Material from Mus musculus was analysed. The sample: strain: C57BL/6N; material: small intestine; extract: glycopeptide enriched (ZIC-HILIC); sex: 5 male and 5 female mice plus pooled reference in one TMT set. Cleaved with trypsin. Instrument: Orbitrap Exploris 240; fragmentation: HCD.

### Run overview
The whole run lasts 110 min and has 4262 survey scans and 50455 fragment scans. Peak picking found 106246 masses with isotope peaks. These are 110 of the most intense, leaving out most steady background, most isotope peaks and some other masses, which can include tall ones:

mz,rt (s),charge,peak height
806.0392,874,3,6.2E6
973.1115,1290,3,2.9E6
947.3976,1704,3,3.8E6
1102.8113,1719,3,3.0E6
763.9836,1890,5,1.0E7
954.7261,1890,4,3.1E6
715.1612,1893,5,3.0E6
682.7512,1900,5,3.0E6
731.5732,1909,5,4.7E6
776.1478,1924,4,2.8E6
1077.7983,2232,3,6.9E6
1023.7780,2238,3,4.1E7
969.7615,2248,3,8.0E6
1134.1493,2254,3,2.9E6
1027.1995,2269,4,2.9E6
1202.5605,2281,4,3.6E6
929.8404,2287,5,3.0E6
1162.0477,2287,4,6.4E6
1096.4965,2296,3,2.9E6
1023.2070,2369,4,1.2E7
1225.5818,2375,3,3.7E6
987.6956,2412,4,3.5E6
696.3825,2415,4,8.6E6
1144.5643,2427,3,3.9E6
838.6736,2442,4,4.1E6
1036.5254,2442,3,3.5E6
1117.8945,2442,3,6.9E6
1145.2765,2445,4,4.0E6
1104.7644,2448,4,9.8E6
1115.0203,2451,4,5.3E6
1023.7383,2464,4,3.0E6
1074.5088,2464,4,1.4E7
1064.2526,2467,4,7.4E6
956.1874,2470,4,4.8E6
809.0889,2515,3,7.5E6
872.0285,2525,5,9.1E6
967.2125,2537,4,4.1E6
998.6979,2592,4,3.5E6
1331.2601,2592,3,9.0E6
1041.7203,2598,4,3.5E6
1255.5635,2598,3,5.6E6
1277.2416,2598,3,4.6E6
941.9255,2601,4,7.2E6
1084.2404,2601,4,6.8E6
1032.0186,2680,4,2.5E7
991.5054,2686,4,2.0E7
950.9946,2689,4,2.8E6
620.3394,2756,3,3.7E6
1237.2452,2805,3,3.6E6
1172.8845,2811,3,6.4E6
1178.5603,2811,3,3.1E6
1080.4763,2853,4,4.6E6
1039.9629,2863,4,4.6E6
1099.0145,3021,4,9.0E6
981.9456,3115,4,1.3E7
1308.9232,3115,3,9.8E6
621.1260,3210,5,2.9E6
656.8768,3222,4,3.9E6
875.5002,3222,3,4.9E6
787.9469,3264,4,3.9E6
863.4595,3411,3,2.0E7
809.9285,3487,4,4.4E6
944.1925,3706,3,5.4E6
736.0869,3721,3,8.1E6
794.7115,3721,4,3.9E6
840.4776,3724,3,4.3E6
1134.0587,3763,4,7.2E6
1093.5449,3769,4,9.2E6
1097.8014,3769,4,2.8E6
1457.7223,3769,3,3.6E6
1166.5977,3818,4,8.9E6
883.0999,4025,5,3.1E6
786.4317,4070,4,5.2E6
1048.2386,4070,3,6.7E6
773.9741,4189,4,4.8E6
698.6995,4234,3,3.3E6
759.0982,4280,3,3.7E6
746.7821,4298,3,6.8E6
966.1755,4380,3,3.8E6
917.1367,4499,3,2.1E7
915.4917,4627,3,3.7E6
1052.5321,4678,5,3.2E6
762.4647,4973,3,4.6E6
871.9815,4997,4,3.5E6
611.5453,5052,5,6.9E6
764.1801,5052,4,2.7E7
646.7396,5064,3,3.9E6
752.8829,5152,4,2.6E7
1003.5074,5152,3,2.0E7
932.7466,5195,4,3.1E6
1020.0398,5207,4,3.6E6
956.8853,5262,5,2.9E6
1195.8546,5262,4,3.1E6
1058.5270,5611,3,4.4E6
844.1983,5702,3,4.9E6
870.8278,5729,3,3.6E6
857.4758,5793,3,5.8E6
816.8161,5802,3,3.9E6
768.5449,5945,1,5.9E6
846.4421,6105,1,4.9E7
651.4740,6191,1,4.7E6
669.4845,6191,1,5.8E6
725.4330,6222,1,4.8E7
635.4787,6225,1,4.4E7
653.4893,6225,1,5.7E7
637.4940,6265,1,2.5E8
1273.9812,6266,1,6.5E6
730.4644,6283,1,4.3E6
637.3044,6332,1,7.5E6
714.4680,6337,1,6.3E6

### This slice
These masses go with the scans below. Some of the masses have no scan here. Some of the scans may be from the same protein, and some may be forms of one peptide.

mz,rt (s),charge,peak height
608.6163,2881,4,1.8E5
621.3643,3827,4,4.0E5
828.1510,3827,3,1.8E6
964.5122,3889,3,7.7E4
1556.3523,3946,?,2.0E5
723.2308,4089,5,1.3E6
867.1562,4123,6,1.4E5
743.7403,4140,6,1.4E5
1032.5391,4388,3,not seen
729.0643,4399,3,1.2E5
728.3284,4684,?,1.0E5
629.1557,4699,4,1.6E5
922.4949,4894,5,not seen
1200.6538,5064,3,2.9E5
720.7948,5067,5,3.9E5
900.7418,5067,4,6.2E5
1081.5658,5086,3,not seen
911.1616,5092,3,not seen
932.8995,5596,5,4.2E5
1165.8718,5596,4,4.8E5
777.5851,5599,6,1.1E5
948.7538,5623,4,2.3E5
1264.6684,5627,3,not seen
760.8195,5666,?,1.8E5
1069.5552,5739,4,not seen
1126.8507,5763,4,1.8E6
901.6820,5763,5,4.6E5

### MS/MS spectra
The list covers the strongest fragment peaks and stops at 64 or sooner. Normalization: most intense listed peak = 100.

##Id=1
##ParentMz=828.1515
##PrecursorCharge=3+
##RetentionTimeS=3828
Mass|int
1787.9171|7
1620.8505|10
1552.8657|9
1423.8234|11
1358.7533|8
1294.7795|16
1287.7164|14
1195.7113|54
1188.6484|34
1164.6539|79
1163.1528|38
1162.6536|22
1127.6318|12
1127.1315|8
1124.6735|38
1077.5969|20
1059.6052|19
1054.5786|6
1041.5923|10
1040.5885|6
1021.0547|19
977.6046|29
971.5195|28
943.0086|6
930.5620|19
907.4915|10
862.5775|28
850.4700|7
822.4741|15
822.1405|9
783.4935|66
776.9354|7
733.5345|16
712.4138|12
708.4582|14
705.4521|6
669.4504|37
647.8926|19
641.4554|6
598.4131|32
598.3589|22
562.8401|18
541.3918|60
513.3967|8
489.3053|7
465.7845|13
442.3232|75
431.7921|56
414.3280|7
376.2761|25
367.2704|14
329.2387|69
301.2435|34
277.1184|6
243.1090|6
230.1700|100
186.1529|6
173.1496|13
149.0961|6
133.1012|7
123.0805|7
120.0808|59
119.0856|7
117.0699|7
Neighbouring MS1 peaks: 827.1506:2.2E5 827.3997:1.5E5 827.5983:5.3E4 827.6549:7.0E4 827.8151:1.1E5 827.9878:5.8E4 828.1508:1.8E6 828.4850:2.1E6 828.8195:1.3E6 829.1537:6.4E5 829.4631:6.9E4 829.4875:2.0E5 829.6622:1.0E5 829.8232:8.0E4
Putative peptide: [TMT6plex]-VLVGANFEEVAFDEK[TMT6plex]K[TMT6plex]
Confidence: confident
Protein: Protein disulfide-isomerase (P4hb, P09103)
Ions assigned: {"376.28": "y1 +K[TMT6plex]", "733.53": "y2 +K[TMT6plex]", "367.27": "y2^2+", "862.58": "y3 +E", "431.79": "y3^2+", "977.60": "y4 +D", "489.31": "y4^2+", "1124.67": "y5 +F", "562.84": "y5^2+", "1195.71": "y6 +A", "598.36": "y6^2+", "1294.78": "y7 +V", "647.89": "y7^2+", "1423.82": "y8 +E", "712.41": "y8^2+", "1552.87": "y9 +E", "776.94": "y9^2+", "850.47": "y10^2+ +F", "907.49": "y11^2+ +N", "943.01": "y12^2+ +A", "971.52": "y13^2+ +G", "1021.05": "y14^2+ +V", "1077.60": "y15^2+ +L", "329.24": "b1 +[TMT6plex]-V", "442.32": "b2 +L", "541.39": "b3 +V", "598.41": "b4 +G", "669.45": "b5 +A", "783.49": "b6 +N", "930.56": "b7 +F", "1059.61": "b8 +E", "1188.65": "b9 +E", "1287.72": "b10 +V", "1358.75": "b11 +A", "1620.85": "b13 +FD", "1041.59": "b8-H2O", "301.24": "a1", "414.33": "a2", "513.40": "a3", "641.46": "a5", "822.14": "precursor-H2O^3+", "822.47": "precursor-NH3^3+", "243.11": "int(GAN)", "277.12": "int(FE)", "120.08": "immonium F", "230.17": "cleaved tag"}

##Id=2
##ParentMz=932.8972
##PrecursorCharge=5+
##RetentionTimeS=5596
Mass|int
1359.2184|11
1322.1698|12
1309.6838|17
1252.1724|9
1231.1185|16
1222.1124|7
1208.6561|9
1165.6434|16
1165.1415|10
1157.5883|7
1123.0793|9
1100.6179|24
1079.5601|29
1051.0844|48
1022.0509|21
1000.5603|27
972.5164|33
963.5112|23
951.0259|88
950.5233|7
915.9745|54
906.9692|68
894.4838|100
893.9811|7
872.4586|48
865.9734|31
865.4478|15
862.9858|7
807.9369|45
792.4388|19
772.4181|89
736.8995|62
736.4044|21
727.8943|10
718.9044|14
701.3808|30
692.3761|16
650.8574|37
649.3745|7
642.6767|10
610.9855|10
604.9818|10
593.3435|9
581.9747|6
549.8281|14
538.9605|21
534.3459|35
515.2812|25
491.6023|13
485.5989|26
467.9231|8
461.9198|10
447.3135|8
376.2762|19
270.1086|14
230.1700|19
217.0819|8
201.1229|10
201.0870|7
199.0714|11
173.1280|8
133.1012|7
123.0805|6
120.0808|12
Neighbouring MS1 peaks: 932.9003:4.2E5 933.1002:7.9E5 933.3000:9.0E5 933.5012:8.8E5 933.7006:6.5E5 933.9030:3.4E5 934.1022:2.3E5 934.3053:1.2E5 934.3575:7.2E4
Putative peptide: [TMT6plex]-RTGPAATTLSDTAAAESLVDSSEVTVIGFFK[TMT6plex]DVESDSAK[TMT6plex]
Confidence: confident
Protein: Protein disulfide-isomerase (P4hb, P09103)
Ions assigned: {"376.28": "y1 +K[TMT6plex]", "447.31": "y2 +A", "534.35": "y3 +S", "649.37": "y4 +D", "736.40": "y5 +S", "865.45": "y6 +E", "718.90": "y9^2+ +K[TMT6plex]DV", "792.44": "y10^2+ +F", "865.97": "y11^2+ +F", "894.48": "y12^2+ +G", "951.03": "y13^2+ +I", "1000.56": "y14^2+ +V", "1051.08": "y15^2+ +T", "1100.62": "y16^2+ +V", "1165.14": "y17^2+ +E", "1208.66": "y18^2+ +S", "1252.17": "y19^2+ +S", "1309.68": "y20^2+ +D", "1359.22": "y21^2+ +V", "549.83": "b9^2+", "593.34": "b10^2+ +S", "650.86": "b11^2+ +D", "701.38": "b12^2+ +T", "736.90": "b13^2+ +A", "772.42": "b14^2+ +A", "807.94": "b15^2+ +A", "872.46": "b16^2+ +E", "915.97": "b17^2+ +S", "972.52": "b18^2+ +L", "1022.05": "b19^2+ +V", "1123.08": "b21^2+ +DS", "1231.12": "b23^2+ +SE", "692.38": "b12-H2O^2+", "727.89": "b13-H2O^2+", "906.97": "b17-H2O^2+", "963.51": "b18-H2O^2+", "1157.59": "b22-H2O^2+", "1222.11": "b23-H2O^2+", "1322.17": "b25-H2O^2+", "173.13": "int(LS-CO)", "199.07": "int(DT-H2O)", "201.09": "int(AE)", "201.12": "int(LS)", "217.08": "int(DT)", "120.08": "immonium F", "230.17": "cleaved tag", "1165.64": "y17^2+ iso1"}

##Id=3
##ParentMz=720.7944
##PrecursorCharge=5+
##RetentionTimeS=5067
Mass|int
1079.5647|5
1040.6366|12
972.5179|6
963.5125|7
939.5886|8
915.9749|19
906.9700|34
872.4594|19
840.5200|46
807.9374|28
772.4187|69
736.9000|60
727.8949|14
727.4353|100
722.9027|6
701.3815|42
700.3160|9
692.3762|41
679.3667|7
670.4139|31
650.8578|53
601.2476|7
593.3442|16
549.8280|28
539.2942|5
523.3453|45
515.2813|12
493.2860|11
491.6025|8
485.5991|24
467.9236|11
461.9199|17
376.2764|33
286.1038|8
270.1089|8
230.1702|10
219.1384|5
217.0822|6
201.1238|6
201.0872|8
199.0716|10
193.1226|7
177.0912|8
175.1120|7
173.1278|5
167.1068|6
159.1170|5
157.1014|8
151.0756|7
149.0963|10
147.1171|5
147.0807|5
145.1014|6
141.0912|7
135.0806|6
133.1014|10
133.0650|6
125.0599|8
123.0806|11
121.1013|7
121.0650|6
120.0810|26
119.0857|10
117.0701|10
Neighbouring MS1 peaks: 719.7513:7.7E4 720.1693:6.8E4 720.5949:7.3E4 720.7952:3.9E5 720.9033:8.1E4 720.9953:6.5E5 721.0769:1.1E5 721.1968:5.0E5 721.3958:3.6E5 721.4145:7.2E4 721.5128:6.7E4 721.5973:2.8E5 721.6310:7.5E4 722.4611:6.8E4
Relative to scan 2, this peptide measures about 1060.51 Da lighter. Recurring here: scan 2's b12^2+, b13^2+, b14^2+, b15^2+, b16^2+, b17^2+, b18^2+ and y1.
Putative peptide: [TMT6plex]-RTGPAATTLSDTAAAESLVDSSEVTVIGFFK[TMT6plex]
Confidence: confident
Protein: Protein disulfide-isomerase (P4hb, P09103)
Ions assigned: {"376.28": "y1 +K[TMT6plex]", "523.35": "y2 +F", "670.41": "y3 +F", "727.44": "y4 +G", "840.52": "y5 +I", "939.59": "y6 +V", "1040.64": "y7 +T", "493.29": "b8^2+", "549.83": "b9^2+ +L", "593.34": "b10^2+ +S", "650.86": "b11^2+ +D", "701.38": "b12^2+ +T", "736.90": "b13^2+ +A", "772.42": "b14^2+ +A", "807.94": "b15^2+ +A", "872.46": "b16^2+ +E", "915.97": "b17^2+ +S", "972.52": "b18^2+ +L", "1079.56": "b20^2+ +VD", "692.38": "b12-H2O^2+", "727.89": "b13-H2O^2+", "906.97": "b17-H2O^2+", "963.51": "b18-H2O^2+", "173.13": "int(LS-CO)", "199.07": "int(DT-H2O)", "201.09": "int(AE)", "201.12": "int(LS)", "217.08": "int(DT)", "120.08": "immonium F", "230.17": "cleaved tag"}

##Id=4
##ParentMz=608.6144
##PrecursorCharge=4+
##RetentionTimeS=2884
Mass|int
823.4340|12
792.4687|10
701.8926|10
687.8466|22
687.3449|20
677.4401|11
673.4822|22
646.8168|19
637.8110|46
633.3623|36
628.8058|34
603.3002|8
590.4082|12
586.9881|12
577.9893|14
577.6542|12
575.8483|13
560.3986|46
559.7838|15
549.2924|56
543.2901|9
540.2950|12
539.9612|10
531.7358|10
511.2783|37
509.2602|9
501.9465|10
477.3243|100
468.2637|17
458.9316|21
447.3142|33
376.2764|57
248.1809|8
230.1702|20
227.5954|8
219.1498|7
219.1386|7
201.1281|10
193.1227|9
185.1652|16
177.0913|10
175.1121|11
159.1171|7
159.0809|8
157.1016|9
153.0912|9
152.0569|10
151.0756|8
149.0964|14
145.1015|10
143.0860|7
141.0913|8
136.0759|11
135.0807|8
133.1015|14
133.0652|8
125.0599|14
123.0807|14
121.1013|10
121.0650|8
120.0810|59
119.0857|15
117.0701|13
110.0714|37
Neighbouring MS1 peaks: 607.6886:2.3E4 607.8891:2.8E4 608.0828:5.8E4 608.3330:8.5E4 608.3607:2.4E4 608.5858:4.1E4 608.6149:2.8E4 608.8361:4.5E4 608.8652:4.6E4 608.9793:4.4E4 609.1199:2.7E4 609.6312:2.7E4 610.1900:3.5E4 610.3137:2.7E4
Putative peptide: [TMT6plex]-LGETYK[TMT6plex]DHENIIIAK[TMT6plex]
Confidence: confident
Protein: Protein disulfide-isomerase (P4hb, P09103)
Ions assigned: {"376.28": "y1 +K[TMT6plex]", "447.31": "y2 +A", "560.40": "y3 +I", "673.48": "y4 +I", "575.85": "b6^2+", "633.36": "b7^2+ +D", "701.89": "b8^2+ +H", "468.26": "b8^3+", "511.28": "b9^3+ +E", "823.43": "b10^2+ +N", "549.29": "b10^3+", "586.99": "b11^3+ +I", "110.07": "immonium H", "136.08": "immonium Y", "230.17": "cleaved tag"}

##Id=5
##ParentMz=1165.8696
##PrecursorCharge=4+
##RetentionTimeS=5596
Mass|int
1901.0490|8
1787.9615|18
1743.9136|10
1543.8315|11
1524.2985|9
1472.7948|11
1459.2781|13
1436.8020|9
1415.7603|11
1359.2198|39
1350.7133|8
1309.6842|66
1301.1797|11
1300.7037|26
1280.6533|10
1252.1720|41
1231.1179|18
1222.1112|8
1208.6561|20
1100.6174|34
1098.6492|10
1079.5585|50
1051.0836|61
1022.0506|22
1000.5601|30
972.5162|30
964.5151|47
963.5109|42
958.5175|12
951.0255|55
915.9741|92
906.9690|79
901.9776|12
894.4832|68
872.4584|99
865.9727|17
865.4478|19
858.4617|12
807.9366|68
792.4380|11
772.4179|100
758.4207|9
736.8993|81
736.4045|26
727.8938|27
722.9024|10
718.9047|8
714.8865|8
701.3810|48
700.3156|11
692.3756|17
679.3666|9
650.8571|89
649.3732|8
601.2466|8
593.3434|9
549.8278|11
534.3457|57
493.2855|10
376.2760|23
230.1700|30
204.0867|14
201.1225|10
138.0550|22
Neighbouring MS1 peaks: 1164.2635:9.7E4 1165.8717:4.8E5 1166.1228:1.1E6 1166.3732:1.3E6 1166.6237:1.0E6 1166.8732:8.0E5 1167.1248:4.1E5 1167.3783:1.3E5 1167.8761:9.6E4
The same neutral mass as scan 2, in a different charge state and at about the same time. The peaks in common include that scan's y13^2+, y14^2+, y15^2+, y16^2+, y18^2+, y19^2+, y20^2+ and y21^2+.
Putative peptide: [TMT6plex]-RTGPAATTLSDTAAAESLVDSSEVTVIGFFK[TMT6plex]DVESDSAK[TMT6plex]
Confidence: confident
Protein: Protein disulfide-isomerase (P4hb, P09103)
Ions assigned: {"376.28": "y1 +K[TMT6plex]", "534.35": "y3 +SA", "649.37": "y4 +D", "736.40": "y5 +S", "865.45": "y6 +E", "964.52": "y7 +V", "1436.80": "y9 +K[TMT6plex]D", "718.90": "y9^2+", "792.44": "y10^2+ +F", "865.97": "y11^2+ +F", "1787.96": "y12 +G", "894.48": "y12^2+", "1901.05": "y13 +I", "951.03": "y13^2+", "1000.56": "y14^2+ +V", "1051.08": "y15^2+ +T", "1100.62": "y16^2+ +V", "1208.66": "y18^2+ +SE", "1252.17": "y19^2+ +S", "1309.68": "y20^2+ +D", "1359.22": "y21^2+ +V", "1415.76": "y22^2+ +L", "1459.28": "y23^2+ +S", "493.29": "b8^2+", "1098.65": "b9 +L", "549.83": "b9^2+", "593.34": "b10^2+ +S", "1300.70": "b11 +D", "650.86": "b11^2+", "701.38": "b12^2+ +T", "1472.79": "b13 +A", "736.90": "b13^2+", "1543.83": "b14 +A", "772.42": "b14^2+", "807.94": "b15^2+ +A", "1743.91": "b16 +E", "872.46": "b16^2+", "915.97": "b17^2+ +S", "972.52": "b18^2+ +L", "1022.05": "b19^2+ +V", "1231.12": "b23^2+", "1280.65": "b24^2+ +V", "1301.18": "y20-NH3^2+", "1350.71": "y21-NH3^2+", "692.38": "b12-H2O^2+", "727.89": "b13-H2O^2+", "906.97": "b17-H2O^2+", "963.51": "b18-H2O^2+", "1222.11": "b23-H2O^2+", "201.12": "int(LS)", "230.17": "cleaved tag"}

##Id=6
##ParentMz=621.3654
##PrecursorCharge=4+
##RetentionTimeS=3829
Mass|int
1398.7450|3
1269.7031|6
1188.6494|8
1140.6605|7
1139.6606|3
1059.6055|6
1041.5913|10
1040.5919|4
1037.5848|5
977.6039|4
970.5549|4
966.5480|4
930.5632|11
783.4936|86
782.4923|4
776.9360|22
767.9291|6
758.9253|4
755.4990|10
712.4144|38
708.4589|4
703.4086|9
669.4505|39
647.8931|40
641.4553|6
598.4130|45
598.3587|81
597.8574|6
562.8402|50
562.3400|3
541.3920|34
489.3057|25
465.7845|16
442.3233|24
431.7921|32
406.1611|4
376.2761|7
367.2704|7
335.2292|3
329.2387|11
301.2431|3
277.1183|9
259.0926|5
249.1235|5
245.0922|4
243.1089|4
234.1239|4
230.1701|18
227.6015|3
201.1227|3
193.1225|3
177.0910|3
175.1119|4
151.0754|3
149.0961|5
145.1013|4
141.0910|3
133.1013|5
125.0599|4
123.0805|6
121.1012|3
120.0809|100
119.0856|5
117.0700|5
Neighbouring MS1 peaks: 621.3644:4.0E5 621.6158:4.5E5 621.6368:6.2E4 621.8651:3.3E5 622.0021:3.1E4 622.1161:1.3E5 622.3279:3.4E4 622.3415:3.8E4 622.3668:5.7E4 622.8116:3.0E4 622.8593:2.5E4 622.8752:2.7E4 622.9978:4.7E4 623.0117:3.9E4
Same neutral mass as scan 1, in a different charge state and at about the same time. Recurring here: scan 1's y3^2+, y4, y4^2+, y5^2+, y6^2+, y7^2+, y8^2+ and y9^2+.
Putative peptide: [TMT6plex]-VLVGANFEEVAFDEK[TMT6plex]K[TMT6plex]
Confidence: confident
Protein: Protein disulfide-isomerase (P4hb, P09103)
Ions assigned: {"376.28": "y1 +K[TMT6plex]", "367.27": "y2^2+ +K[TMT6plex]", "431.79": "y3^2+ +E", "977.60": "y4 +D", "489.31": "y4^2+", "562.84": "y5^2+ +F", "598.36": "y6^2+ +A", "647.89": "y7^2+ +V", "712.41": "y8^2+ +E", "776.94": "y9^2+ +E", "329.24": "b1 +[TMT6plex]-V", "442.32": "b2 +L", "541.39": "b3 +V", "598.41": "b4 +G", "669.45": "b5 +A", "783.49": "b6 +N", "930.56": "b7 +F", "1059.61": "b8 +E", "1188.65": "b9 +E", "703.41": "y8-H2O^2+", "767.93": "y9-H2O^2+", "1041.59": "b8-H2O", "1269.70": "b10-H2O", "301.24": "a1", "641.46": "a5", "755.50": "a6", "243.11": "int(GAN)", "249.12": "int(FE-CO)", "259.09": "int(EE)", "277.12": "int(FE)", "406.16": "int(FEE)", "120.08": "immonium F", "230.17": "cleaved tag"}

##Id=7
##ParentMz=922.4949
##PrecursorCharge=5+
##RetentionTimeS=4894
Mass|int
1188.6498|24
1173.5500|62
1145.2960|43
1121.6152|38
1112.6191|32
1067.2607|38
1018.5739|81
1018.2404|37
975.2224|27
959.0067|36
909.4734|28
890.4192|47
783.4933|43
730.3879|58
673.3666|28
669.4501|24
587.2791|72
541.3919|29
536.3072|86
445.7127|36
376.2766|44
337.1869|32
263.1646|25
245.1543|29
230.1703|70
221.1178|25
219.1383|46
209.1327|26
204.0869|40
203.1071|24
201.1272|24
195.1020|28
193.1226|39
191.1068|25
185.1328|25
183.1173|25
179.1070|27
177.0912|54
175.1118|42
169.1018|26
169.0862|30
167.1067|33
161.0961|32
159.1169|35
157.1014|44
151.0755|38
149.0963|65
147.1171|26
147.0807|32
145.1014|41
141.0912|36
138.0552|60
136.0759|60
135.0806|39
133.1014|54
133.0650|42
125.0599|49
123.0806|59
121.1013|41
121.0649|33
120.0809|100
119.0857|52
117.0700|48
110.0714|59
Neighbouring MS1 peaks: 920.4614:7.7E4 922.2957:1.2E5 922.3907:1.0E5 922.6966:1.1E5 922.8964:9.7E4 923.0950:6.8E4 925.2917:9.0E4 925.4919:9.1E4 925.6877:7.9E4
Putative peptide: [TMT6plex]-VLVGANFEEVAFDEK[TMT6plex]K[TMT6plex]NVFVEFYAPWC[Carbamidomethyl]GHC[Carbamidomethyl]K[TMT6plex] picked at isotope +2
Confidence: likely
Also possible: [TMT6plex]-VLVGANFEEVAFDEK[TMT6plex]K[TMT6plex]N[Deamidated]VFVEFYAPWC[Carbamidomethyl]GHC[Carbamidomethyl]K[TMT6plex] picked at isotope +1, unlikely
Protein: Protein disulfide-isomerase (P4hb, P09103)
Ions assigned under the best match: {"376.28": "y1 +K[TMT6plex]", "536.31": "y2 +C[Carbamidomethyl]", "673.37": "y3 +H", "337.19": "y3^2+", "730.39": "y4 +G", "890.42": "y5 +C[Carbamidomethyl]", "445.71": "y5^2+", "1173.55": "y7 +PW", "587.28": "y7^2+", "541.39": "b3 +[TMT6plex]-VLV", "669.45": "b5 +GA", "783.49": "b6 +N", "1188.65": "b9 +FEE", "975.22": "b20^3+", "1018.24": "b21^3+ +E", "1067.26": "b22^3+ +F", "1121.62": "b23^3+ +Y", "1145.30": "b24^3+ +A", "110.07": "immonium H", "120.08": "immonium F", "136.08": "immonium Y", "230.17": "cleaved tag", "1018.57": "b21^3+ iso1"}

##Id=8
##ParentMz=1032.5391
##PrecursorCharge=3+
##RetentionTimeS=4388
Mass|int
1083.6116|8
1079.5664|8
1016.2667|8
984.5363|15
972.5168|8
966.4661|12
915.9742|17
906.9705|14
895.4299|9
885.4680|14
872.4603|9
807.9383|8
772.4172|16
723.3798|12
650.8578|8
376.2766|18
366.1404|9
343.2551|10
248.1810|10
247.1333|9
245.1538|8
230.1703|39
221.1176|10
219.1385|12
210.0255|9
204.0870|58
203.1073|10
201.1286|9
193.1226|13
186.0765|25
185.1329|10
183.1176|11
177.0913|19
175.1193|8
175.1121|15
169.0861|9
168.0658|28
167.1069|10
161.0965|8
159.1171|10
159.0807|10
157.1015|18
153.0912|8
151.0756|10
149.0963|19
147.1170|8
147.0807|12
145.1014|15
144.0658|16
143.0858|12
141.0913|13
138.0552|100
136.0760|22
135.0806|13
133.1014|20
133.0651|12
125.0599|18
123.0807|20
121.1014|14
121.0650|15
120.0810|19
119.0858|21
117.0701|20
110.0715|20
Compared with scan 3, the neutral mass is about 504.34 Da lighter. Shared peaks include that scan's b11^2+, b14^2+, b15^2+, b16^2+, b17^2+, b18^2+ and b20^2+.
Putative peptide: [TMT6plex]-RTGPAATTLSDTAAAESLVDSSEVTVIGF
Confidence: probable
Protein: Protein disulfide-isomerase (P4hb, P09103)
Ions assigned: {"650.86": "b11^2+", "772.42": "b14^2+ +TAA", "807.94": "b15^2+ +A", "872.46": "b16^2+ +E", "915.97": "b17^2+ +S", "972.52": "b18^2+ +L", "1079.57": "b20^2+ +VD", "906.97": "b17-H2O^2+", "120.08": "immonium F", "230.17": "cleaved tag"}

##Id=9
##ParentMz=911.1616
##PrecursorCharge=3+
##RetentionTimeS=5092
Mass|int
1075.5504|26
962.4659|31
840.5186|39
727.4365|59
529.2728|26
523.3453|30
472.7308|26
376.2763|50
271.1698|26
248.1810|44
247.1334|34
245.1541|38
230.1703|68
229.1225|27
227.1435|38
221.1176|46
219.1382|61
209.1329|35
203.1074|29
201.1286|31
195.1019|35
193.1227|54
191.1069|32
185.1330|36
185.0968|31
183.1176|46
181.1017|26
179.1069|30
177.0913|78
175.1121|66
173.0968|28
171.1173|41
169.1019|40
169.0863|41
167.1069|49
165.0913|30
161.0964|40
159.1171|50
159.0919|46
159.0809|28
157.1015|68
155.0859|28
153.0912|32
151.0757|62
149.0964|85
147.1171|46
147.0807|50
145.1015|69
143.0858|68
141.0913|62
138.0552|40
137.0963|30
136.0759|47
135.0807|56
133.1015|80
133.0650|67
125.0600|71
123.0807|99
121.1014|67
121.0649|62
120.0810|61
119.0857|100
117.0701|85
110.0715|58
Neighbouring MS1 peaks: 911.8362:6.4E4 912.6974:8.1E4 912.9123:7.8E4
Relative to scan 3, the neutral mass is about 868.47 Da lighter. Shared peaks include scan 3's y1, y2, y4 and y5.
Putative peptide: [TMT6plex]-SDTAAAESLVDSSEVTVIGFFK[TMT6plex]
Confidence: likely
Protein: Protein disulfide-isomerase (P4hb, P09103), if the peptide is right
Ions assigned: {"376.28": "y1 +K[TMT6plex]", "523.35": "y2 +F", "727.44": "y4 +GF", "840.52": "y5 +I", "962.47": "b8", "1075.55": "b9 +L", "120.08": "immonium F", "230.17": "cleaved tag"}

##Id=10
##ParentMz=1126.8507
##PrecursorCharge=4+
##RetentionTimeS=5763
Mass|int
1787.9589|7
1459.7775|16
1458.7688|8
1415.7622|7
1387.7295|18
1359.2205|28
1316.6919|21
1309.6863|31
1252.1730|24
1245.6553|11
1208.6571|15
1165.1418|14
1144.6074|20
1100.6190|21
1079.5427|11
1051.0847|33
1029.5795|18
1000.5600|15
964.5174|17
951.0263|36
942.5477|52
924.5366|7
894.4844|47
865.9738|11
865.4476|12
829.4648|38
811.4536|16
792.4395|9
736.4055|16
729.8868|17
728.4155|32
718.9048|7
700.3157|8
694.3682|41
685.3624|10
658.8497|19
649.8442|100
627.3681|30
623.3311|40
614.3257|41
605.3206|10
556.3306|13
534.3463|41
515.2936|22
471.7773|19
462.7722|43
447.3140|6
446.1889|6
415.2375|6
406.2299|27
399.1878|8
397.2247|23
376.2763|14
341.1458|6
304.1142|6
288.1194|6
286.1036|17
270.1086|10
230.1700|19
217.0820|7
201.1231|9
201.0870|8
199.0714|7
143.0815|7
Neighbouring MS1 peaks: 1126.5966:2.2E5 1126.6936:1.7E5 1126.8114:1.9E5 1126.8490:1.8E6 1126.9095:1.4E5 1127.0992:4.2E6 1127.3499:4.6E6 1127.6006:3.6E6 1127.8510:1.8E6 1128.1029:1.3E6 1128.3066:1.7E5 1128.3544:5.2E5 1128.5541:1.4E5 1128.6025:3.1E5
Compared with scan 5, the neutral mass is about 156.08 Da lighter. Shared peaks include scan 5's y14^2+, y15^2+, y16^2+, y18^2+, y19^2+, y20^2+, y21^2+ and y22^2+. Shifted by that mass: scan 5's b11 to 1144.61 (b10 here), b13 to 1316.69 (b12 here), b14 to 1387.73 (b13 here).
Putative peptide: [TMT6plex]-TGPAATTLSDTAAAESLVDSSEVTVIGFFK[TMT6plex]DVESDSAK[TMT6plex]
Confidence: confident
Protein: Protein disulfide-isomerase (P4hb, P09103)
Ions assigned: {"376.28": "y1 +K[TMT6plex]", "447.31": "y2 +A", "534.35": "y3 +S", "736.41": "y5 +SD", "865.45": "y6 +E", "964.52": "y7 +V", "1079.54": "y8 +D", "718.90": "y9^2+ +K[TMT6plex]", "792.44": "y10^2+ +F", "865.97": "y11^2+ +F", "1787.96": "y12 +G", "894.48": "y12^2+", "951.03": "y13^2+ +I", "1000.56": "y14^2+ +V", "1051.08": "y15^2+ +T", "1100.62": "y16^2+ +V", "1165.14": "y17^2+ +E", "1208.66": "y18^2+ +S", "1252.17": "y19^2+ +S", "1309.69": "y20^2+ +D", "1359.22": "y21^2+ +V", "1415.76": "y22^2+ +L", "556.33": "b4", "627.37": "b5 +A", "728.42": "b6 +T", "829.46": "b7 +T", "942.55": "b8 +L", "1029.58": "b9 +S", "1144.61": "b10 +D", "1245.66": "b11 +T", "1316.69": "b12 +A", "1387.73": "b13 +A", "1458.77": "b14 +A", "811.45": "b7-H2O", "924.54": "b8-H2O", "143.08": "int(AA)", "199.07": "int(DT-H2O)", "201.09": "int(AE)", "201.12": "int(LS)", "217.08": "int(DT)", "270.11": "int(DTA-H2O)", "286.10": "int(SDT-H2O)", "288.12": "int(DTA)", "304.11": "int(SDT)", "230.17": "cleaved tag"}

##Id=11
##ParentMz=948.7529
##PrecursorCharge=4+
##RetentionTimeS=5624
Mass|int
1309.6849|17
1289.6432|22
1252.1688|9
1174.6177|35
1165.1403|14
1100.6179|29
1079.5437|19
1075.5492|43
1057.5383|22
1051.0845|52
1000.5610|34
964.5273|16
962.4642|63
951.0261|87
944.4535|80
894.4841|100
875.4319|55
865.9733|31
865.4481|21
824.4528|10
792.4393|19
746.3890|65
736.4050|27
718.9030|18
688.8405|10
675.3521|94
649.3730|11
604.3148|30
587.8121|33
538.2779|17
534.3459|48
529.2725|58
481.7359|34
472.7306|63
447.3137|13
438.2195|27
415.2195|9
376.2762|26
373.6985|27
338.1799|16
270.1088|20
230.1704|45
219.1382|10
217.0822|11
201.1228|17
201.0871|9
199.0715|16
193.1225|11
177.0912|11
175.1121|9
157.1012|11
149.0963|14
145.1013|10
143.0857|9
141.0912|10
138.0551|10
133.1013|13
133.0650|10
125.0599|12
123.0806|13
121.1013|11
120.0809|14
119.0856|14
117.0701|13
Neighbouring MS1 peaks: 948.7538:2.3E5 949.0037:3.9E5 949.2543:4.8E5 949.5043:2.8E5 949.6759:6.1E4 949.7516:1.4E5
Against scan 10, this peptide measures about 712.39 Da lighter. Recurring here: that scan's y12^2+, y13^2+, y14^2+, y15^2+, y16^2+, y17^2+, y19^2+ and y20^2+. Moved by the same mass: scan 10's b12 to 604.31 (b4 here), b13 to 675.35 (b5 here), b14 to 746.39 (b6 here).
Putative peptide: [TMT6plex]-SDTAAAESLVDSSEVTVIGFFK[TMT6plex]DVESDSAK[TMT6plex]
Confidence: confident
Protein: Protein disulfide-isomerase (P4hb, P09103)
Ions assigned: {"376.28": "y1 +K[TMT6plex]", "447.31": "y2 +A", "534.35": "y3 +S", "649.37": "y4 +D", "736.41": "y5 +S", "865.45": "y6 +E", "1079.54": "y8 +DV", "718.90": "y9^2+ +K[TMT6plex]", "792.44": "y10^2+ +F", "865.97": "y11^2+ +F", "894.48": "y12^2+ +G", "951.03": "y13^2+ +I", "1000.56": "y14^2+ +V", "1051.08": "y15^2+ +T", "1100.62": "y16^2+ +V", "1165.14": "y17^2+ +E", "1252.17": "y19^2+ +SS", "1309.68": "y20^2+ +D", "604.31": "b4", "675.35": "b5 +A", "746.39": "b6 +A", "875.43": "b7 +E", "962.46": "b8 +S", "1075.55": "b9 +L", "1174.62": "b10 +V", "1289.64": "b11 +D", "944.45": "b8-H2O", "1057.54": "b9-H2O", "199.07": "int(DT-H2O)", "201.09": "int(AE)", "201.12": "int(SL)", "217.08": "int(DT)", "415.22": "int(SLVD)", "120.08": "immonium F", "230.17": "cleaved tag"}

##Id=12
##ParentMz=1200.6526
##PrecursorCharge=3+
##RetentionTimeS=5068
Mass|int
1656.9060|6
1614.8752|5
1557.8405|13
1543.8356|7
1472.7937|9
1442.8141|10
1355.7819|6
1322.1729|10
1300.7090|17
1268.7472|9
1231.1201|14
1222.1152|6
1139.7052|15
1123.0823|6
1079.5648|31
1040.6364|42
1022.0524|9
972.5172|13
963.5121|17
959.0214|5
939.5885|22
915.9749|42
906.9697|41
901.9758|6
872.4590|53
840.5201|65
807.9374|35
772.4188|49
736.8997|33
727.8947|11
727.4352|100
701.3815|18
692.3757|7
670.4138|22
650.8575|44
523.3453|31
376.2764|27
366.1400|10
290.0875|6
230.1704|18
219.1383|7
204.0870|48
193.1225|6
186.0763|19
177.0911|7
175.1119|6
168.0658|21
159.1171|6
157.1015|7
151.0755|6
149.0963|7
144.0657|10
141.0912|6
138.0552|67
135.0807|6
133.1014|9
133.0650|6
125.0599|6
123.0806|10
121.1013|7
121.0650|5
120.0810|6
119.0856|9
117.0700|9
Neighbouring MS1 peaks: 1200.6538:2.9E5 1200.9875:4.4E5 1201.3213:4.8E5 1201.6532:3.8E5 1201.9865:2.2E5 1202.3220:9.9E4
Same neutral mass as scan 3, at another charge and at about the same time. Shared peaks include scan 3's b20^2+, y1, y2, y3, y4, y5, y6 and y7.
Putative peptide: [TMT6plex]-RTGPAATTLSDTAAAESLVDSSEVTVIGFFK[TMT6plex]
Confidence: confident
Protein: Protein disulfide-isomerase (P4hb, P09103)
Ions assigned: {"376.28": "y1 +K[TMT6plex]", "523.35": "y2 +F", "670.41": "y3 +F", "727.44": "y4 +G", "840.52": "y5 +I", "939.59": "y6 +V", "1040.64": "y7 +T", "1139.71": "y8 +V", "1268.75": "y9 +E", "1355.78": "y10 +S", "1442.81": "y11 +S", "1557.84": "y12 +D", "1656.91": "y13 +V", "1300.71": "b11", "650.86": "b11^2+", "701.38": "b12^2+ +T", "1472.79": "b13 +A", "736.90": "b13^2+", "1543.84": "b14 +A", "772.42": "b14^2+", "1614.88": "b15 +A", "807.94": "b15^2+", "872.46": "b16^2+ +E", "915.97": "b17^2+ +S", "972.52": "b18^2+ +L", "1022.05": "b19^2+ +V", "1079.56": "b20^2+ +D", "1123.08": "b21^2+ +S", "1231.12": "b23^2+ +SE", "692.38": "b12-H2O^2+", "727.89": "b13-H2O^2+", "906.97": "b17-H2O^2+", "963.51": "b18-H2O^2+", "1222.12": "b23-H2O^2+", "1322.17": "b25-H2O^2+", "120.08": "immonium F", "230.17": "cleaved tag"}

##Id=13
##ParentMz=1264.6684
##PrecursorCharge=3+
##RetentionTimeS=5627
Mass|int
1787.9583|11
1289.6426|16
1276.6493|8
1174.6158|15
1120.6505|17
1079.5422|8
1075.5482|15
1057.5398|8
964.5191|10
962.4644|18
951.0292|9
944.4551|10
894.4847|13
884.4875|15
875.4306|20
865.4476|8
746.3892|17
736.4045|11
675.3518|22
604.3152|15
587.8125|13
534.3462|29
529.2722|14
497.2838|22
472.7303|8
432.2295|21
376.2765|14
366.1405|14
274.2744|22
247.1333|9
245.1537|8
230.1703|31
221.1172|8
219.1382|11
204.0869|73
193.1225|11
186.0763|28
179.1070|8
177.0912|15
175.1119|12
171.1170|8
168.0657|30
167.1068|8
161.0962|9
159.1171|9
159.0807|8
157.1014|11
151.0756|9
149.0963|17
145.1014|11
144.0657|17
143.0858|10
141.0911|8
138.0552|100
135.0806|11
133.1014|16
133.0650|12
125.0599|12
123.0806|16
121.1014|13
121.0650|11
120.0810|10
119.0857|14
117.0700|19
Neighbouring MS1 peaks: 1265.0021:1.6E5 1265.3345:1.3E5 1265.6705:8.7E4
Same neutral mass as scan 11, at another charge and at about the same time. Recurring here: scan 11's b11, y1, y3, y5, y6, y8, y12^2+ and y13^2+.
Putative peptide: [TMT6plex]-SDTAAAESLVDSSEVTVIGFFK[TMT6plex]DVESDSAK[TMT6plex]
Confidence: confident
Protein: Protein disulfide-isomerase (P4hb, P09103)
Ions assigned: {"376.28": "y1 +K[TMT6plex]", "534.35": "y3 +SA", "736.40": "y5 +SD", "865.45": "y6 +E", "964.52": "y7 +V", "1079.54": "y8 +D", "1787.96": "y12", "894.48": "y12^2+", "951.03": "y13^2+ +I", "432.23": "b2 +[TMT6plex]-SD", "604.32": "b4 +TA", "675.35": "b5 +A", "746.39": "b6 +A", "875.43": "b7 +E", "962.46": "b8 +S", "1075.55": "b9 +L", "1174.62": "b10 +V", "1289.64": "b11 +D", "944.46": "b8-H2O", "1057.54": "b9-H2O", "120.08": "immonium F", "230.17": "cleaved tag"}

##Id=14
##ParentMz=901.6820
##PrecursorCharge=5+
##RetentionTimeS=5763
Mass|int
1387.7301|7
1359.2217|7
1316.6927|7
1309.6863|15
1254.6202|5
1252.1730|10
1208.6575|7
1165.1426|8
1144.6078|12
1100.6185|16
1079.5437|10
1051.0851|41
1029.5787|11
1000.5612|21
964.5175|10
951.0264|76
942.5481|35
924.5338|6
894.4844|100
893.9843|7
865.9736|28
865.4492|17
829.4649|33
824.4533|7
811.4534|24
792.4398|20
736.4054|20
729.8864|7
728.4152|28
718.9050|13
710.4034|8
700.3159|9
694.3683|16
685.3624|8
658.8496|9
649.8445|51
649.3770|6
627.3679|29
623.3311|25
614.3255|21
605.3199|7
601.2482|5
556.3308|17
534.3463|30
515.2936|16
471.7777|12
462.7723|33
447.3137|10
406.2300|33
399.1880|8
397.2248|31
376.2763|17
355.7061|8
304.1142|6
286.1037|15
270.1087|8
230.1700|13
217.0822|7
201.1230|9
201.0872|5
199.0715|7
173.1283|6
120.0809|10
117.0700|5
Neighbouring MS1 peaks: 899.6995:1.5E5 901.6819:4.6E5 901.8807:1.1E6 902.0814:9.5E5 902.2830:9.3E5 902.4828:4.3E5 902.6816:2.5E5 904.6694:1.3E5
The same neutral mass as scan 10, at another charge and at about the same time. Recurring here: scan 10's y14^2+, y15^2+, y16^2+, y17^2+, y18^2+, y19^2+, y20^2+ and y21^2+.
Putative peptide: [TMT6plex]-TGPAATTLSDTAAAESLVDSSEVTVIGFFK[TMT6plex]DVESDSAK[TMT6plex]
Confidence: confident
Protein: Protein disulfide-isomerase (P4hb, P09103)
Ions assigned: {"376.28": "y1 +K[TMT6plex]", "447.31": "y2 +A", "534.35": "y3 +S", "649.38": "y4 +D", "736.41": "y5 +S", "865.45": "y6 +E", "964.52": "y7 +V", "1079.54": "y8 +D", "718.91": "y9^2+ +K[TMT6plex]", "792.44": "y10^2+ +F", "865.97": "y11^2+ +F", "894.48": "y12^2+ +G", "951.03": "y13^2+ +I", "1000.56": "y14^2+ +V", "1051.09": "y15^2+ +T", "1100.62": "y16^2+ +V", "1165.14": "y17^2+ +E", "1208.66": "y18^2+ +S", "1252.17": "y19^2+ +S", "1309.69": "y20^2+ +D", "1359.22": "y21^2+ +V", "556.33": "b4", "627.37": "b5 +A", "728.42": "b6 +T", "829.46": "b7 +T", "942.55": "b8 +L", "1029.58": "b9 +S", "1144.61": "b10 +D", "1316.69": "b12 +TA", "1387.73": "b13 +A", "710.40": "b6-H2O", "811.45": "b7-H2O", "924.53": "b8-H2O", "173.13": "int(LS-CO)", "199.07": "int(DT-H2O)", "201.09": "int(AE)", "201.12": "int(LS)", "217.08": "int(DT)", "286.10": "int(SDT-H2O)", "304.11": "int(SDT)", "120.08": "immonium F", "230.17": "cleaved tag"}

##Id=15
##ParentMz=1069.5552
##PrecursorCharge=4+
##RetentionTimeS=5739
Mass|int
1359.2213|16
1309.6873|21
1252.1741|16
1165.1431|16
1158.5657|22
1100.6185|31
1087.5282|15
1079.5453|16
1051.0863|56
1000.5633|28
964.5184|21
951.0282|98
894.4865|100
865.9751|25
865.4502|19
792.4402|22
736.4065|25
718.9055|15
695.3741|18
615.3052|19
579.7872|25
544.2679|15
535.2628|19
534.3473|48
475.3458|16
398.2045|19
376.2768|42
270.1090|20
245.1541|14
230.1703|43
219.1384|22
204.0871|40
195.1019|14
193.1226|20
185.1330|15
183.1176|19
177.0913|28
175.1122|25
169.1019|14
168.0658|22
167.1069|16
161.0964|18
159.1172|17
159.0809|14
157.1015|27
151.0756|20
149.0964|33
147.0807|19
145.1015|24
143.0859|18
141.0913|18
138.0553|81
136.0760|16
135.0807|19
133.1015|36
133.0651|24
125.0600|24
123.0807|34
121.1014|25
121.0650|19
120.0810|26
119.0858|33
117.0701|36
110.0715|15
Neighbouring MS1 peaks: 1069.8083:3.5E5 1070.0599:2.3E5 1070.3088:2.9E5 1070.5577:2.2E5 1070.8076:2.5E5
Compared with scan 14, this peptide measures about 229.18 Da lighter. Recurring here: that scan's y13^2+, y14^2+, y15^2+, y16^2+, y17^2+, y19^2+, y20^2+ and y21^2+. Shifted by that mass: that scan's b12 to 1087.53, b13 to 1158.57.
Putative peptide: TGPAATTLSDTAAAESLVDSSEVTVIGFFK[TMT6plex]DVESDSAK[TMT6plex]
Confidence: confident
Protein: Protein disulfide-isomerase (P4hb, P09103)
Ions assigned: {"376.28": "y1 +K[TMT6plex]", "534.35": "y3 +SA", "736.41": "y5 +SD", "865.45": "y6 +E", "964.52": "y7 +V", "1079.55": "y8 +D", "718.91": "y9^2+ +K[TMT6plex]", "792.44": "y10^2+ +F", "865.98": "y11^2+ +F", "894.49": "y12^2+ +G", "951.03": "y13^2+ +I", "1000.56": "y14^2+ +V", "1051.09": "y15^2+ +T", "1100.62": "y16^2+ +V", "1165.14": "y17^2+ +E", "1252.17": "y19^2+ +SS", "1309.69": "y20^2+ +D", "1359.22": "y21^2+ +V", "398.20": "b5", "1087.53": "b12", "1158.57": "b13 +A", "695.37": "b8-H2O", "120.08": "immonium F", "230.17": "cleaved tag"}

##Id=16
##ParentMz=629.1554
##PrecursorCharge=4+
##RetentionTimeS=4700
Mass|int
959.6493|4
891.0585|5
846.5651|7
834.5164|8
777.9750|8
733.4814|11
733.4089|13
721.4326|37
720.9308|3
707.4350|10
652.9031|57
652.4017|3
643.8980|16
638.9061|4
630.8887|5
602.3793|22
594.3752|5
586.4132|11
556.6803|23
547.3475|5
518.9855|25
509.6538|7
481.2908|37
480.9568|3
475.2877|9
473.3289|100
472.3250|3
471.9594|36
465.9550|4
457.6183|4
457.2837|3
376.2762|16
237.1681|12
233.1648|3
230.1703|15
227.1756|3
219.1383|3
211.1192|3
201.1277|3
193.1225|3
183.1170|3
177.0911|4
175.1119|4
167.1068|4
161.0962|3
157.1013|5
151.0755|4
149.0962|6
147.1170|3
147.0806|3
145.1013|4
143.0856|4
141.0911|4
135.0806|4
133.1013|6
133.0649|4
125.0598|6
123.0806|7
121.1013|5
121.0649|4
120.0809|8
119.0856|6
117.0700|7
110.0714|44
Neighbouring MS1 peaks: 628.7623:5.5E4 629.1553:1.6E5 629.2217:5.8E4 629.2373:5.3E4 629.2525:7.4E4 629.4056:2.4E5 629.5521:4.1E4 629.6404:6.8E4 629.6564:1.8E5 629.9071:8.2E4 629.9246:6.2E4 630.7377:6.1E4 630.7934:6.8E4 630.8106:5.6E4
Putative peptide: [TMT6plex]-IFGGEIK[TMT6plex]THILLFLPK[TMT6plex]
Confidence: confident
Protein: Protein disulfide-isomerase (P4hb, P09103)
Ions assigned: {"376.28": "y1 +K[TMT6plex]", "473.33": "y2 +P", "237.17": "y2^2+", "586.41": "y3 +L", "733.48": "y4 +F", "846.57": "y5 +L", "959.65": "y6 +L", "547.35": "b3 +[TMT6plex]-IFG", "733.41": "b5 +GE", "602.38": "b7^2+ +IK[TMT6plex]", "652.90": "b8^2+ +T", "721.43": "b9^2+ +H", "481.29": "b9^3+", "777.98": "b10^2+ +I", "518.99": "b10^3+", "834.52": "b11^2+ +L", "556.68": "b11^3+", "891.06": "b12^2+ +L", "594.38": "b12^3+", "643.90": "b8-H2O^2+", "227.18": "int(IL)", "110.07": "immonium H", "120.08": "immonium F", "230.17": "cleaved tag"}

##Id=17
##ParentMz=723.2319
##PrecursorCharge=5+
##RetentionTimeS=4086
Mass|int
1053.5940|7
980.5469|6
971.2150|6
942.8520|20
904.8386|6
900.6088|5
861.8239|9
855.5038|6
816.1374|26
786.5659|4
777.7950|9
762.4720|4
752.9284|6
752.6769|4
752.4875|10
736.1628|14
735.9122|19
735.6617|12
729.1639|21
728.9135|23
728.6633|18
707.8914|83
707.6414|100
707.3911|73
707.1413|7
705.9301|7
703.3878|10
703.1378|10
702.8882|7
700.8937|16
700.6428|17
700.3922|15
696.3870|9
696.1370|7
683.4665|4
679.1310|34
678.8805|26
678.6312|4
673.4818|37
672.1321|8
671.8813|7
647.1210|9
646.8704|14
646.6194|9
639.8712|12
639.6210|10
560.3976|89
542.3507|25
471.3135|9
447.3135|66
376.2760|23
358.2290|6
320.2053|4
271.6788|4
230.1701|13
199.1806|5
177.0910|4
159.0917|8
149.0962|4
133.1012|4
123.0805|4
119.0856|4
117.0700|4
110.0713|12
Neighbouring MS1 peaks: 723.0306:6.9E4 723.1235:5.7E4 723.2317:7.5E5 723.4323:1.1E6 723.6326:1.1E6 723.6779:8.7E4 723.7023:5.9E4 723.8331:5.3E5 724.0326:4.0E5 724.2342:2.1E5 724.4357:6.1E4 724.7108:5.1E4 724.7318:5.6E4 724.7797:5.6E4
Against scan 4, the neutral mass is about 1180.69 Da heavier. The peaks in common include that scan's y1, y2, y3 and y4. Shifted by that mass, divided by the ion's charge: that scan's b8^3+ to 861.82 (b16^3+ here), b9^3+ to 904.84 (b17^3+ here), b10^3+ to 942.85 (b18^3+ here), b11^3+ to 980.55 (b19^3+ here).
Putative peptide: [TMT6plex]-QLAPIWDK[TMT6plex]LGETYK[TMT6plex]DHENIIIAK[TMT6plex]
Confidence: confident
Protein: Protein disulfide-isomerase (P4hb, P09103)
Ions assigned: {"376.28": "y1 +K[TMT6plex]", "447.31": "y2 +A", "560.40": "y3 +I", "673.48": "y4 +I", "786.57": "y5 +I", "900.61": "y6 +N", "358.23": "b1 +[TMT6plex]-Q", "471.31": "b2 +L", "542.35": "b3 +A", "752.49": "b5 +PI", "1053.59": "b7 +WD", "705.93": "b8^2+ +K[TMT6plex]", "762.47": "b9^2+ +L", "855.50": "b11^2+ +GE", "777.80": "b14^3+ +TYK[TMT6plex]", "816.14": "b15^3+ +D", "861.82": "b16^3+ +H", "904.84": "b17^3+ +E", "942.85": "b18^3+ +N", "980.55": "b19^3+ +I", "110.07": "immonium H", "159.09": "immonium W", "230.17": "cleaved tag"}

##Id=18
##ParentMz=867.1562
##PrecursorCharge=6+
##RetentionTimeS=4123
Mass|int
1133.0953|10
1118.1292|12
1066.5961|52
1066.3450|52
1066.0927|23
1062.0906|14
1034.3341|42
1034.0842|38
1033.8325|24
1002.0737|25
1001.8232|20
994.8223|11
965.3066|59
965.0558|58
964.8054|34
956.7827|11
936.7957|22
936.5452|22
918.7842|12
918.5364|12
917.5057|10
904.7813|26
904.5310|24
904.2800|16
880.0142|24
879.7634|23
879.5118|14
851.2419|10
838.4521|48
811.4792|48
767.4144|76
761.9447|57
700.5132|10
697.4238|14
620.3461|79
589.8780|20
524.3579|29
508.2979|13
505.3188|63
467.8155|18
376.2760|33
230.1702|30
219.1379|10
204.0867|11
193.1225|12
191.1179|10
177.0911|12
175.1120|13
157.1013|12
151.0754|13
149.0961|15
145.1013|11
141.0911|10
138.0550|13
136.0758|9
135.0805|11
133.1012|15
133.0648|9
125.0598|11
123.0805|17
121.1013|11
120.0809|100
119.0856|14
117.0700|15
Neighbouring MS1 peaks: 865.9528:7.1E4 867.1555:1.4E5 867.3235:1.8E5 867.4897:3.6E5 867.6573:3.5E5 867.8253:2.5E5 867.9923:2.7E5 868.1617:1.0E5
Putative peptide: [TMT6plex]-IK[TMT6plex]PHLMSQEVPEDWDK[TMT6plex]QPVK[TMT6plex]VLVGANFEEVAFDEK[TMT6plex]
Confidence: probable
Protein: Protein disulfide-isomerase (P4hb, P09103)
Ions assigned: {"376.28": "y1 +K[TMT6plex]", "505.32": "y2 +E", "620.35": "y3 +D", "767.41": "y4 +F", "838.45": "y5 +A", "700.51": "b2 +[TMT6plex]-IK[TMT6plex]", "467.82": "b4^2+ +PH", "524.36": "b5^2+ +L", "589.88": "b6^2+ +M", "697.42": "b8^2+ +SQ", "761.94": "b9^2+ +E", "508.30": "b9^3+", "811.48": "b10^2+ +V", "1118.13": "y16-H2O^2+", "120.08": "immonium F", "230.17": "cleaved tag"}

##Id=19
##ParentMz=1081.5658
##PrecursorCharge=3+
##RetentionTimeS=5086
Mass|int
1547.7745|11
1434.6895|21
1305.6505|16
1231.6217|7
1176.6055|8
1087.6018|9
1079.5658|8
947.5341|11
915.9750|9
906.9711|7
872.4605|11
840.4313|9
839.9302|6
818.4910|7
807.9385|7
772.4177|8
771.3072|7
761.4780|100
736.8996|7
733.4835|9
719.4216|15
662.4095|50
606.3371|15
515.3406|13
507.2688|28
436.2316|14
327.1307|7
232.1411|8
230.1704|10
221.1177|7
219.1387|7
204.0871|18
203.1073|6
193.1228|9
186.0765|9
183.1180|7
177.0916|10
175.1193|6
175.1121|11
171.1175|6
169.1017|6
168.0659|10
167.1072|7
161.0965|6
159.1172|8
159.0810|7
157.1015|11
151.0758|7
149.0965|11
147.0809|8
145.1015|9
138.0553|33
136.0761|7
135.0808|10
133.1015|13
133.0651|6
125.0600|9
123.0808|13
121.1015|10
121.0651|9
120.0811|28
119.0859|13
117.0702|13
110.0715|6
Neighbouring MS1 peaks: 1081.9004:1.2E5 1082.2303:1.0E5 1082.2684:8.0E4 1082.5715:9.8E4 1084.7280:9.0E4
Against scan 8, this peptide measures about 147.08 Da heavier. The peaks in common include that scan's b14^2+, b15^2+, b16^2+, b17^2+ and b20^2+.
Putative peptide: [TMT6plex]-RTGPAATTLSDTAAAESLVDSSEVTVIGFF
Confidence: possible
Protein: Protein disulfide-isomerase (P4hb, P09103), if the peptide is right
Ions assigned: {"736.90": "b13^2+", "772.42": "b14^2+ +A", "807.94": "b15^2+ +A", "872.46": "b16^2+ +E", "915.98": "b17^2+ +S", "1079.57": "b20^2+ +LVD", "906.97": "b17-H2O^2+", "120.08": "immonium F", "230.17": "cleaved tag"}

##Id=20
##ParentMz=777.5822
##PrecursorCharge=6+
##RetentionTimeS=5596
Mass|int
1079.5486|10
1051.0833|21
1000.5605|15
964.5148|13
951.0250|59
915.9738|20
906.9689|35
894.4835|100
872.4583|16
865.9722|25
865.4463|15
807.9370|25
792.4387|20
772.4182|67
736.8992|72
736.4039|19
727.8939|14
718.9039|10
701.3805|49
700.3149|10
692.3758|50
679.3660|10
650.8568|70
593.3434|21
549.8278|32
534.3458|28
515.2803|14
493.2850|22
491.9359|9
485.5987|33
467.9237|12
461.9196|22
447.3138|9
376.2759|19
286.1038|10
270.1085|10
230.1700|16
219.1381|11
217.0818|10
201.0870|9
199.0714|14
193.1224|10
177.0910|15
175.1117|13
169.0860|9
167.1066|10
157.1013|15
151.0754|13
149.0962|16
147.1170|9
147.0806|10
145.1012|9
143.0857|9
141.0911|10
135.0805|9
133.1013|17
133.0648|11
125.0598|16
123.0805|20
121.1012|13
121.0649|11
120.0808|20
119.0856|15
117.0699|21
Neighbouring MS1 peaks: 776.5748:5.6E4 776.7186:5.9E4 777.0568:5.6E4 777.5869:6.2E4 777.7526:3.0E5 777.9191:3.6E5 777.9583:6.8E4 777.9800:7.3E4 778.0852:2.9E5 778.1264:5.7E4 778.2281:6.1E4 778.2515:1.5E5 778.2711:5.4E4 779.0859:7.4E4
Same neutral mass as scan 2, in a different charge state and at about the same time. The peaks in common include scan 2's y6, y9^2+, y10^2+, y11^2+, y12^2+, y13^2+, y14^2+ and y15^2+.
Putative peptide: [TMT6plex]-RTGPAATTLSDTAAAESLVDSSEVTVIGFFK[TMT6plex]DVESDSAK[TMT6plex]
Confidence: confident
Protein: Protein disulfide-isomerase (P4hb, P09103)
Ions assigned: {"376.28": "y1 +K[TMT6plex]", "447.31": "y2 +A", "534.35": "y3 +S", "736.40": "y5 +SD", "865.45": "y6 +E", "964.51": "y7 +V", "1079.55": "y8 +D", "718.90": "y9^2+ +K[TMT6plex]", "792.44": "y10^2+ +F", "865.97": "y11^2+ +F", "894.48": "y12^2+ +G", "951.03": "y13^2+ +I", "1000.56": "y14^2+ +V", "1051.08": "y15^2+ +T", "493.29": "b8^2+", "549.83": "b9^2+ +L", "593.34": "b10^2+ +S", "650.86": "b11^2+ +D", "701.38": "b12^2+ +T", "736.90": "b13^2+ +A", "772.42": "b14^2+ +A", "807.94": "b15^2+ +A", "872.46": "b16^2+ +E", "915.97": "b17^2+ +S", "692.38": "b12-H2O^2+", "727.89": "b13-H2O^2+", "906.97": "b17-H2O^2+", "199.07": "int(DT-H2O)", "201.09": "int(AE)", "217.08": "int(DT)", "120.08": "immonium F", "230.17": "cleaved tag"}

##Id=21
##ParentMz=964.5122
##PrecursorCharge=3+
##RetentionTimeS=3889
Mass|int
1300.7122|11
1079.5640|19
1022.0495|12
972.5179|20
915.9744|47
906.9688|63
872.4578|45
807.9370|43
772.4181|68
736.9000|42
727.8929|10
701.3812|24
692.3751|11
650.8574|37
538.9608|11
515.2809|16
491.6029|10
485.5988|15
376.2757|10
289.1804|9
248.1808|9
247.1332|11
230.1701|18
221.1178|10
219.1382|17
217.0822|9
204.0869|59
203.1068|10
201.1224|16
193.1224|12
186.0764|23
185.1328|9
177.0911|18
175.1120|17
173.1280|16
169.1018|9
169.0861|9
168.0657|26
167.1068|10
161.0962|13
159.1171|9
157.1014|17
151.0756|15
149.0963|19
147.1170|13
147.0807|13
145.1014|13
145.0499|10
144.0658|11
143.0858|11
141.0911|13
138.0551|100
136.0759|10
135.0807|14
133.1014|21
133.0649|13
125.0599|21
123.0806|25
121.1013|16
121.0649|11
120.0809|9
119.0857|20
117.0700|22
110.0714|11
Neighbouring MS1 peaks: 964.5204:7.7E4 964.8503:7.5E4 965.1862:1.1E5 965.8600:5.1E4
Relative to scan 8, this peptide measures about 204.08 Da lighter. Recurring here: that scan's b11^2+, b14^2+, b15^2+, b16^2+, b17^2+, b18^2+ and b20^2+.
Putative peptide: [TMT6plex]-RTGPAATTLSDTAAAESLVDSSEVTVI
Confidence: probable
Protein: Protein disulfide-isomerase (P4hb, P09103)
Ions assigned: {"1300.71": "b11", "650.86": "b11^2+", "701.38": "b12^2+ +T", "736.90": "b13^2+ +A", "772.42": "b14^2+ +A", "807.94": "b15^2+ +A", "872.46": "b16^2+ +E", "915.97": "b17^2+ +S", "972.52": "b18^2+ +L", "1022.05": "b19^2+ +V", "1079.56": "b20^2+ +D", "692.38": "b12-H2O^2+", "727.89": "b13-H2O^2+", "906.97": "b17-H2O^2+", "230.17": "cleaved tag"}

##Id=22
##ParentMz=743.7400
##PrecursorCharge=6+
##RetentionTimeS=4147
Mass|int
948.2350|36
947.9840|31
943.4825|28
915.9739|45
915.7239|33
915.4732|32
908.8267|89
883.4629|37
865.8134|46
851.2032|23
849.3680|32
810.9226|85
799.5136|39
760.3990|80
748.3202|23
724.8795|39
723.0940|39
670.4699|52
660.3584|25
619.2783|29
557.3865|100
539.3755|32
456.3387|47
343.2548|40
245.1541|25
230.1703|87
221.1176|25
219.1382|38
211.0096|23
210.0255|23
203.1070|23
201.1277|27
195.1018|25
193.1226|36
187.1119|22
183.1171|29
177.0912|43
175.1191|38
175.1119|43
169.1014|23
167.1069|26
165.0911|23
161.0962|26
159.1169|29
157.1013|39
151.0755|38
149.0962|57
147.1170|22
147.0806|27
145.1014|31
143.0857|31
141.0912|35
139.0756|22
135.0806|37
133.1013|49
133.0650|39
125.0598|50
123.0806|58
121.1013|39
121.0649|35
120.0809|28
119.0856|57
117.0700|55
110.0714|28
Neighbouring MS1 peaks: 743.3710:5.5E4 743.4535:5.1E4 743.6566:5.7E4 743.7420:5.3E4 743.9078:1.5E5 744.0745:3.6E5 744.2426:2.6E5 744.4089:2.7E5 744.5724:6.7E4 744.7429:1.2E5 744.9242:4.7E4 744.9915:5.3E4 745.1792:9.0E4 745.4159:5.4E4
Putative peptide: [TMT6plex]-LITLEEEMTK[TMT6plex]YK[TMT6plex]PESDELTAEK[TMT6plex]ITEFC[Carbamidomethyl]HR
Confidence: confident
Protein: Protein disulfide-isomerase (P4hb, P09103)
Ions assigned: {"175.12": "y1 +R", "619.28": "y4 +FC[Carbamidomethyl]H", "748.32": "y5 +E", "849.37": "y6 +T", "660.36": "y8^2+ +K[TMT6plex]I", "724.88": "y9^2+ +E", "760.40": "y10^2+ +A", "810.92": "y11^2+ +T", "883.46": "y18^3+", "343.25": "b1 +[TMT6plex]-L", "456.34": "b2 +I", "557.39": "b3 +T", "670.47": "b4 +L", "799.51": "b5 +E", "723.09": "b12^3+", "865.81": "b16^3+", "908.83": "b17^3+ +E", "539.38": "b3-H2O", "110.07": "immonium H", "120.08": "immonium F", "230.17": "cleaved tag"}

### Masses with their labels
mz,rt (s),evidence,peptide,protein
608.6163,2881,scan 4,[TMT6plex]-LGETYK[TMT6plex]DHENIIIAK[TMT6plex],P4hb
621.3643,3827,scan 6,[TMT6plex]-VLVGANFEEVAFDEK[TMT6plex]K[TMT6plex],P4hb
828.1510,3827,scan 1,[TMT6plex]-VLVGANFEEVAFDEK[TMT6plex]K[TMT6plex],P4hb
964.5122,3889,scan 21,[TMT6plex]-RTGPAATTLSDTAAAESLVDSSEVTVI,P4hb
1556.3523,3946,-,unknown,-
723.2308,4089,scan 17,[TMT6plex]-QLAPIWDK[TMT6plex]LGETYK[TMT6plex]DHENIIIAK[TMT6plex],P4hb
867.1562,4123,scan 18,[TMT6plex]-IK[TMT6plex]PHLMSQEVPEDWDK[TMT6plex]QPVK[TMT6plex]VLVGANFEEVAFDEK[TMT6plex],P4hb
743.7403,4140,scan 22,[TMT6plex]-LITLEEEMTK[TMT6plex]YK[TMT6plex]PESDELTAEK[TMT6plex]ITEFC[Carbamidomethyl]HR,P4hb
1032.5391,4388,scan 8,[TMT6plex]-RTGPAATTLSDTAAAESLVDSSEVTVIGF,P4hb
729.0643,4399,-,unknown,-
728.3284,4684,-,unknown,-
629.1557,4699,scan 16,[TMT6plex]-IFGGEIK[TMT6plex]THILLFLPK[TMT6plex],P4hb
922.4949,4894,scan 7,[TMT6plex]-VLVGANFEEVAFDEK[TMT6plex]K[TMT6plex]NVFVEFYAPWC[Carbamidomethyl]GHC[Carbamidomethyl]K[TMT6plex] picked at isotope +2 (uncertain),P4hb
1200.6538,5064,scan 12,[TMT6plex]-RTGPAATTLSDTAAAESLVDSSEVTVIGFFK[TMT6plex],P4hb
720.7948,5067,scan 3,[TMT6plex]-RTGPAATTLSDTAAAESLVDSSEVTVIGFFK[TMT6plex],P4hb
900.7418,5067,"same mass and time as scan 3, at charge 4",[TMT6plex]-RTGPAATTLSDTAAAESLVDSSEVTVIGFFK[TMT6plex],P4hb
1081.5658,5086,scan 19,[TMT6plex]-RTGPAATTLSDTAAAESLVDSSEVTVIGFF (uncertain),"P4hb, if the peptide is right"
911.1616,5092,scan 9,[TMT6plex]-SDTAAAESLVDSSEVTVIGFFK[TMT6plex] (uncertain),"P4hb, if the peptide is right"
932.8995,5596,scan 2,[TMT6plex]-RTGPAATTLSDTAAAESLVDSSEVTVIGFFK[TMT6plex]DVESDSAK[TMT6plex],P4hb
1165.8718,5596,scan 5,[TMT6plex]-RTGPAATTLSDTAAAESLVDSSEVTVIGFFK[TMT6plex]DVESDSAK[TMT6plex],P4hb
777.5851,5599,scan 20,[TMT6plex]-RTGPAATTLSDTAAAESLVDSSEVTVIGFFK[TMT6plex]DVESDSAK[TMT6plex],P4hb
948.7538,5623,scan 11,[TMT6plex]-SDTAAAESLVDSSEVTVIGFFK[TMT6plex]DVESDSAK[TMT6plex],P4hb
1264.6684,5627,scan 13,[TMT6plex]-SDTAAAESLVDSSEVTVIGFFK[TMT6plex]DVESDSAK[TMT6plex],P4hb
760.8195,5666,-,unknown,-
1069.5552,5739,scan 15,TGPAATTLSDTAAAESLVDSSEVTVIGFFK[TMT6plex]DVESDSAK[TMT6plex],P4hb
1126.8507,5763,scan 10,[TMT6plex]-TGPAATTLSDTAAAESLVDSSEVTVIGFFK[TMT6plex]DVESDSAK[TMT6plex],P4hb
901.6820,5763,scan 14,[TMT6plex]-TGPAATTLSDTAAAESLVDSSEVTVIGFFK[TMT6plex]DVESDSAK[TMT6plex],P4hb

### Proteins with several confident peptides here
- Scans 1, 2, 3, 4, 5, 6, 7, 8, 10, 11, 12, 13, 14, 15, 16, 17, 18, 20, 21 and 22: 13 peptides of Protein disulfide-isomerase (P4hb, P09103). These scans cover residues 134-172, 250-265, 319-347 and 353-426 of its 509 residues. Scans 9 and 19 may belong here too.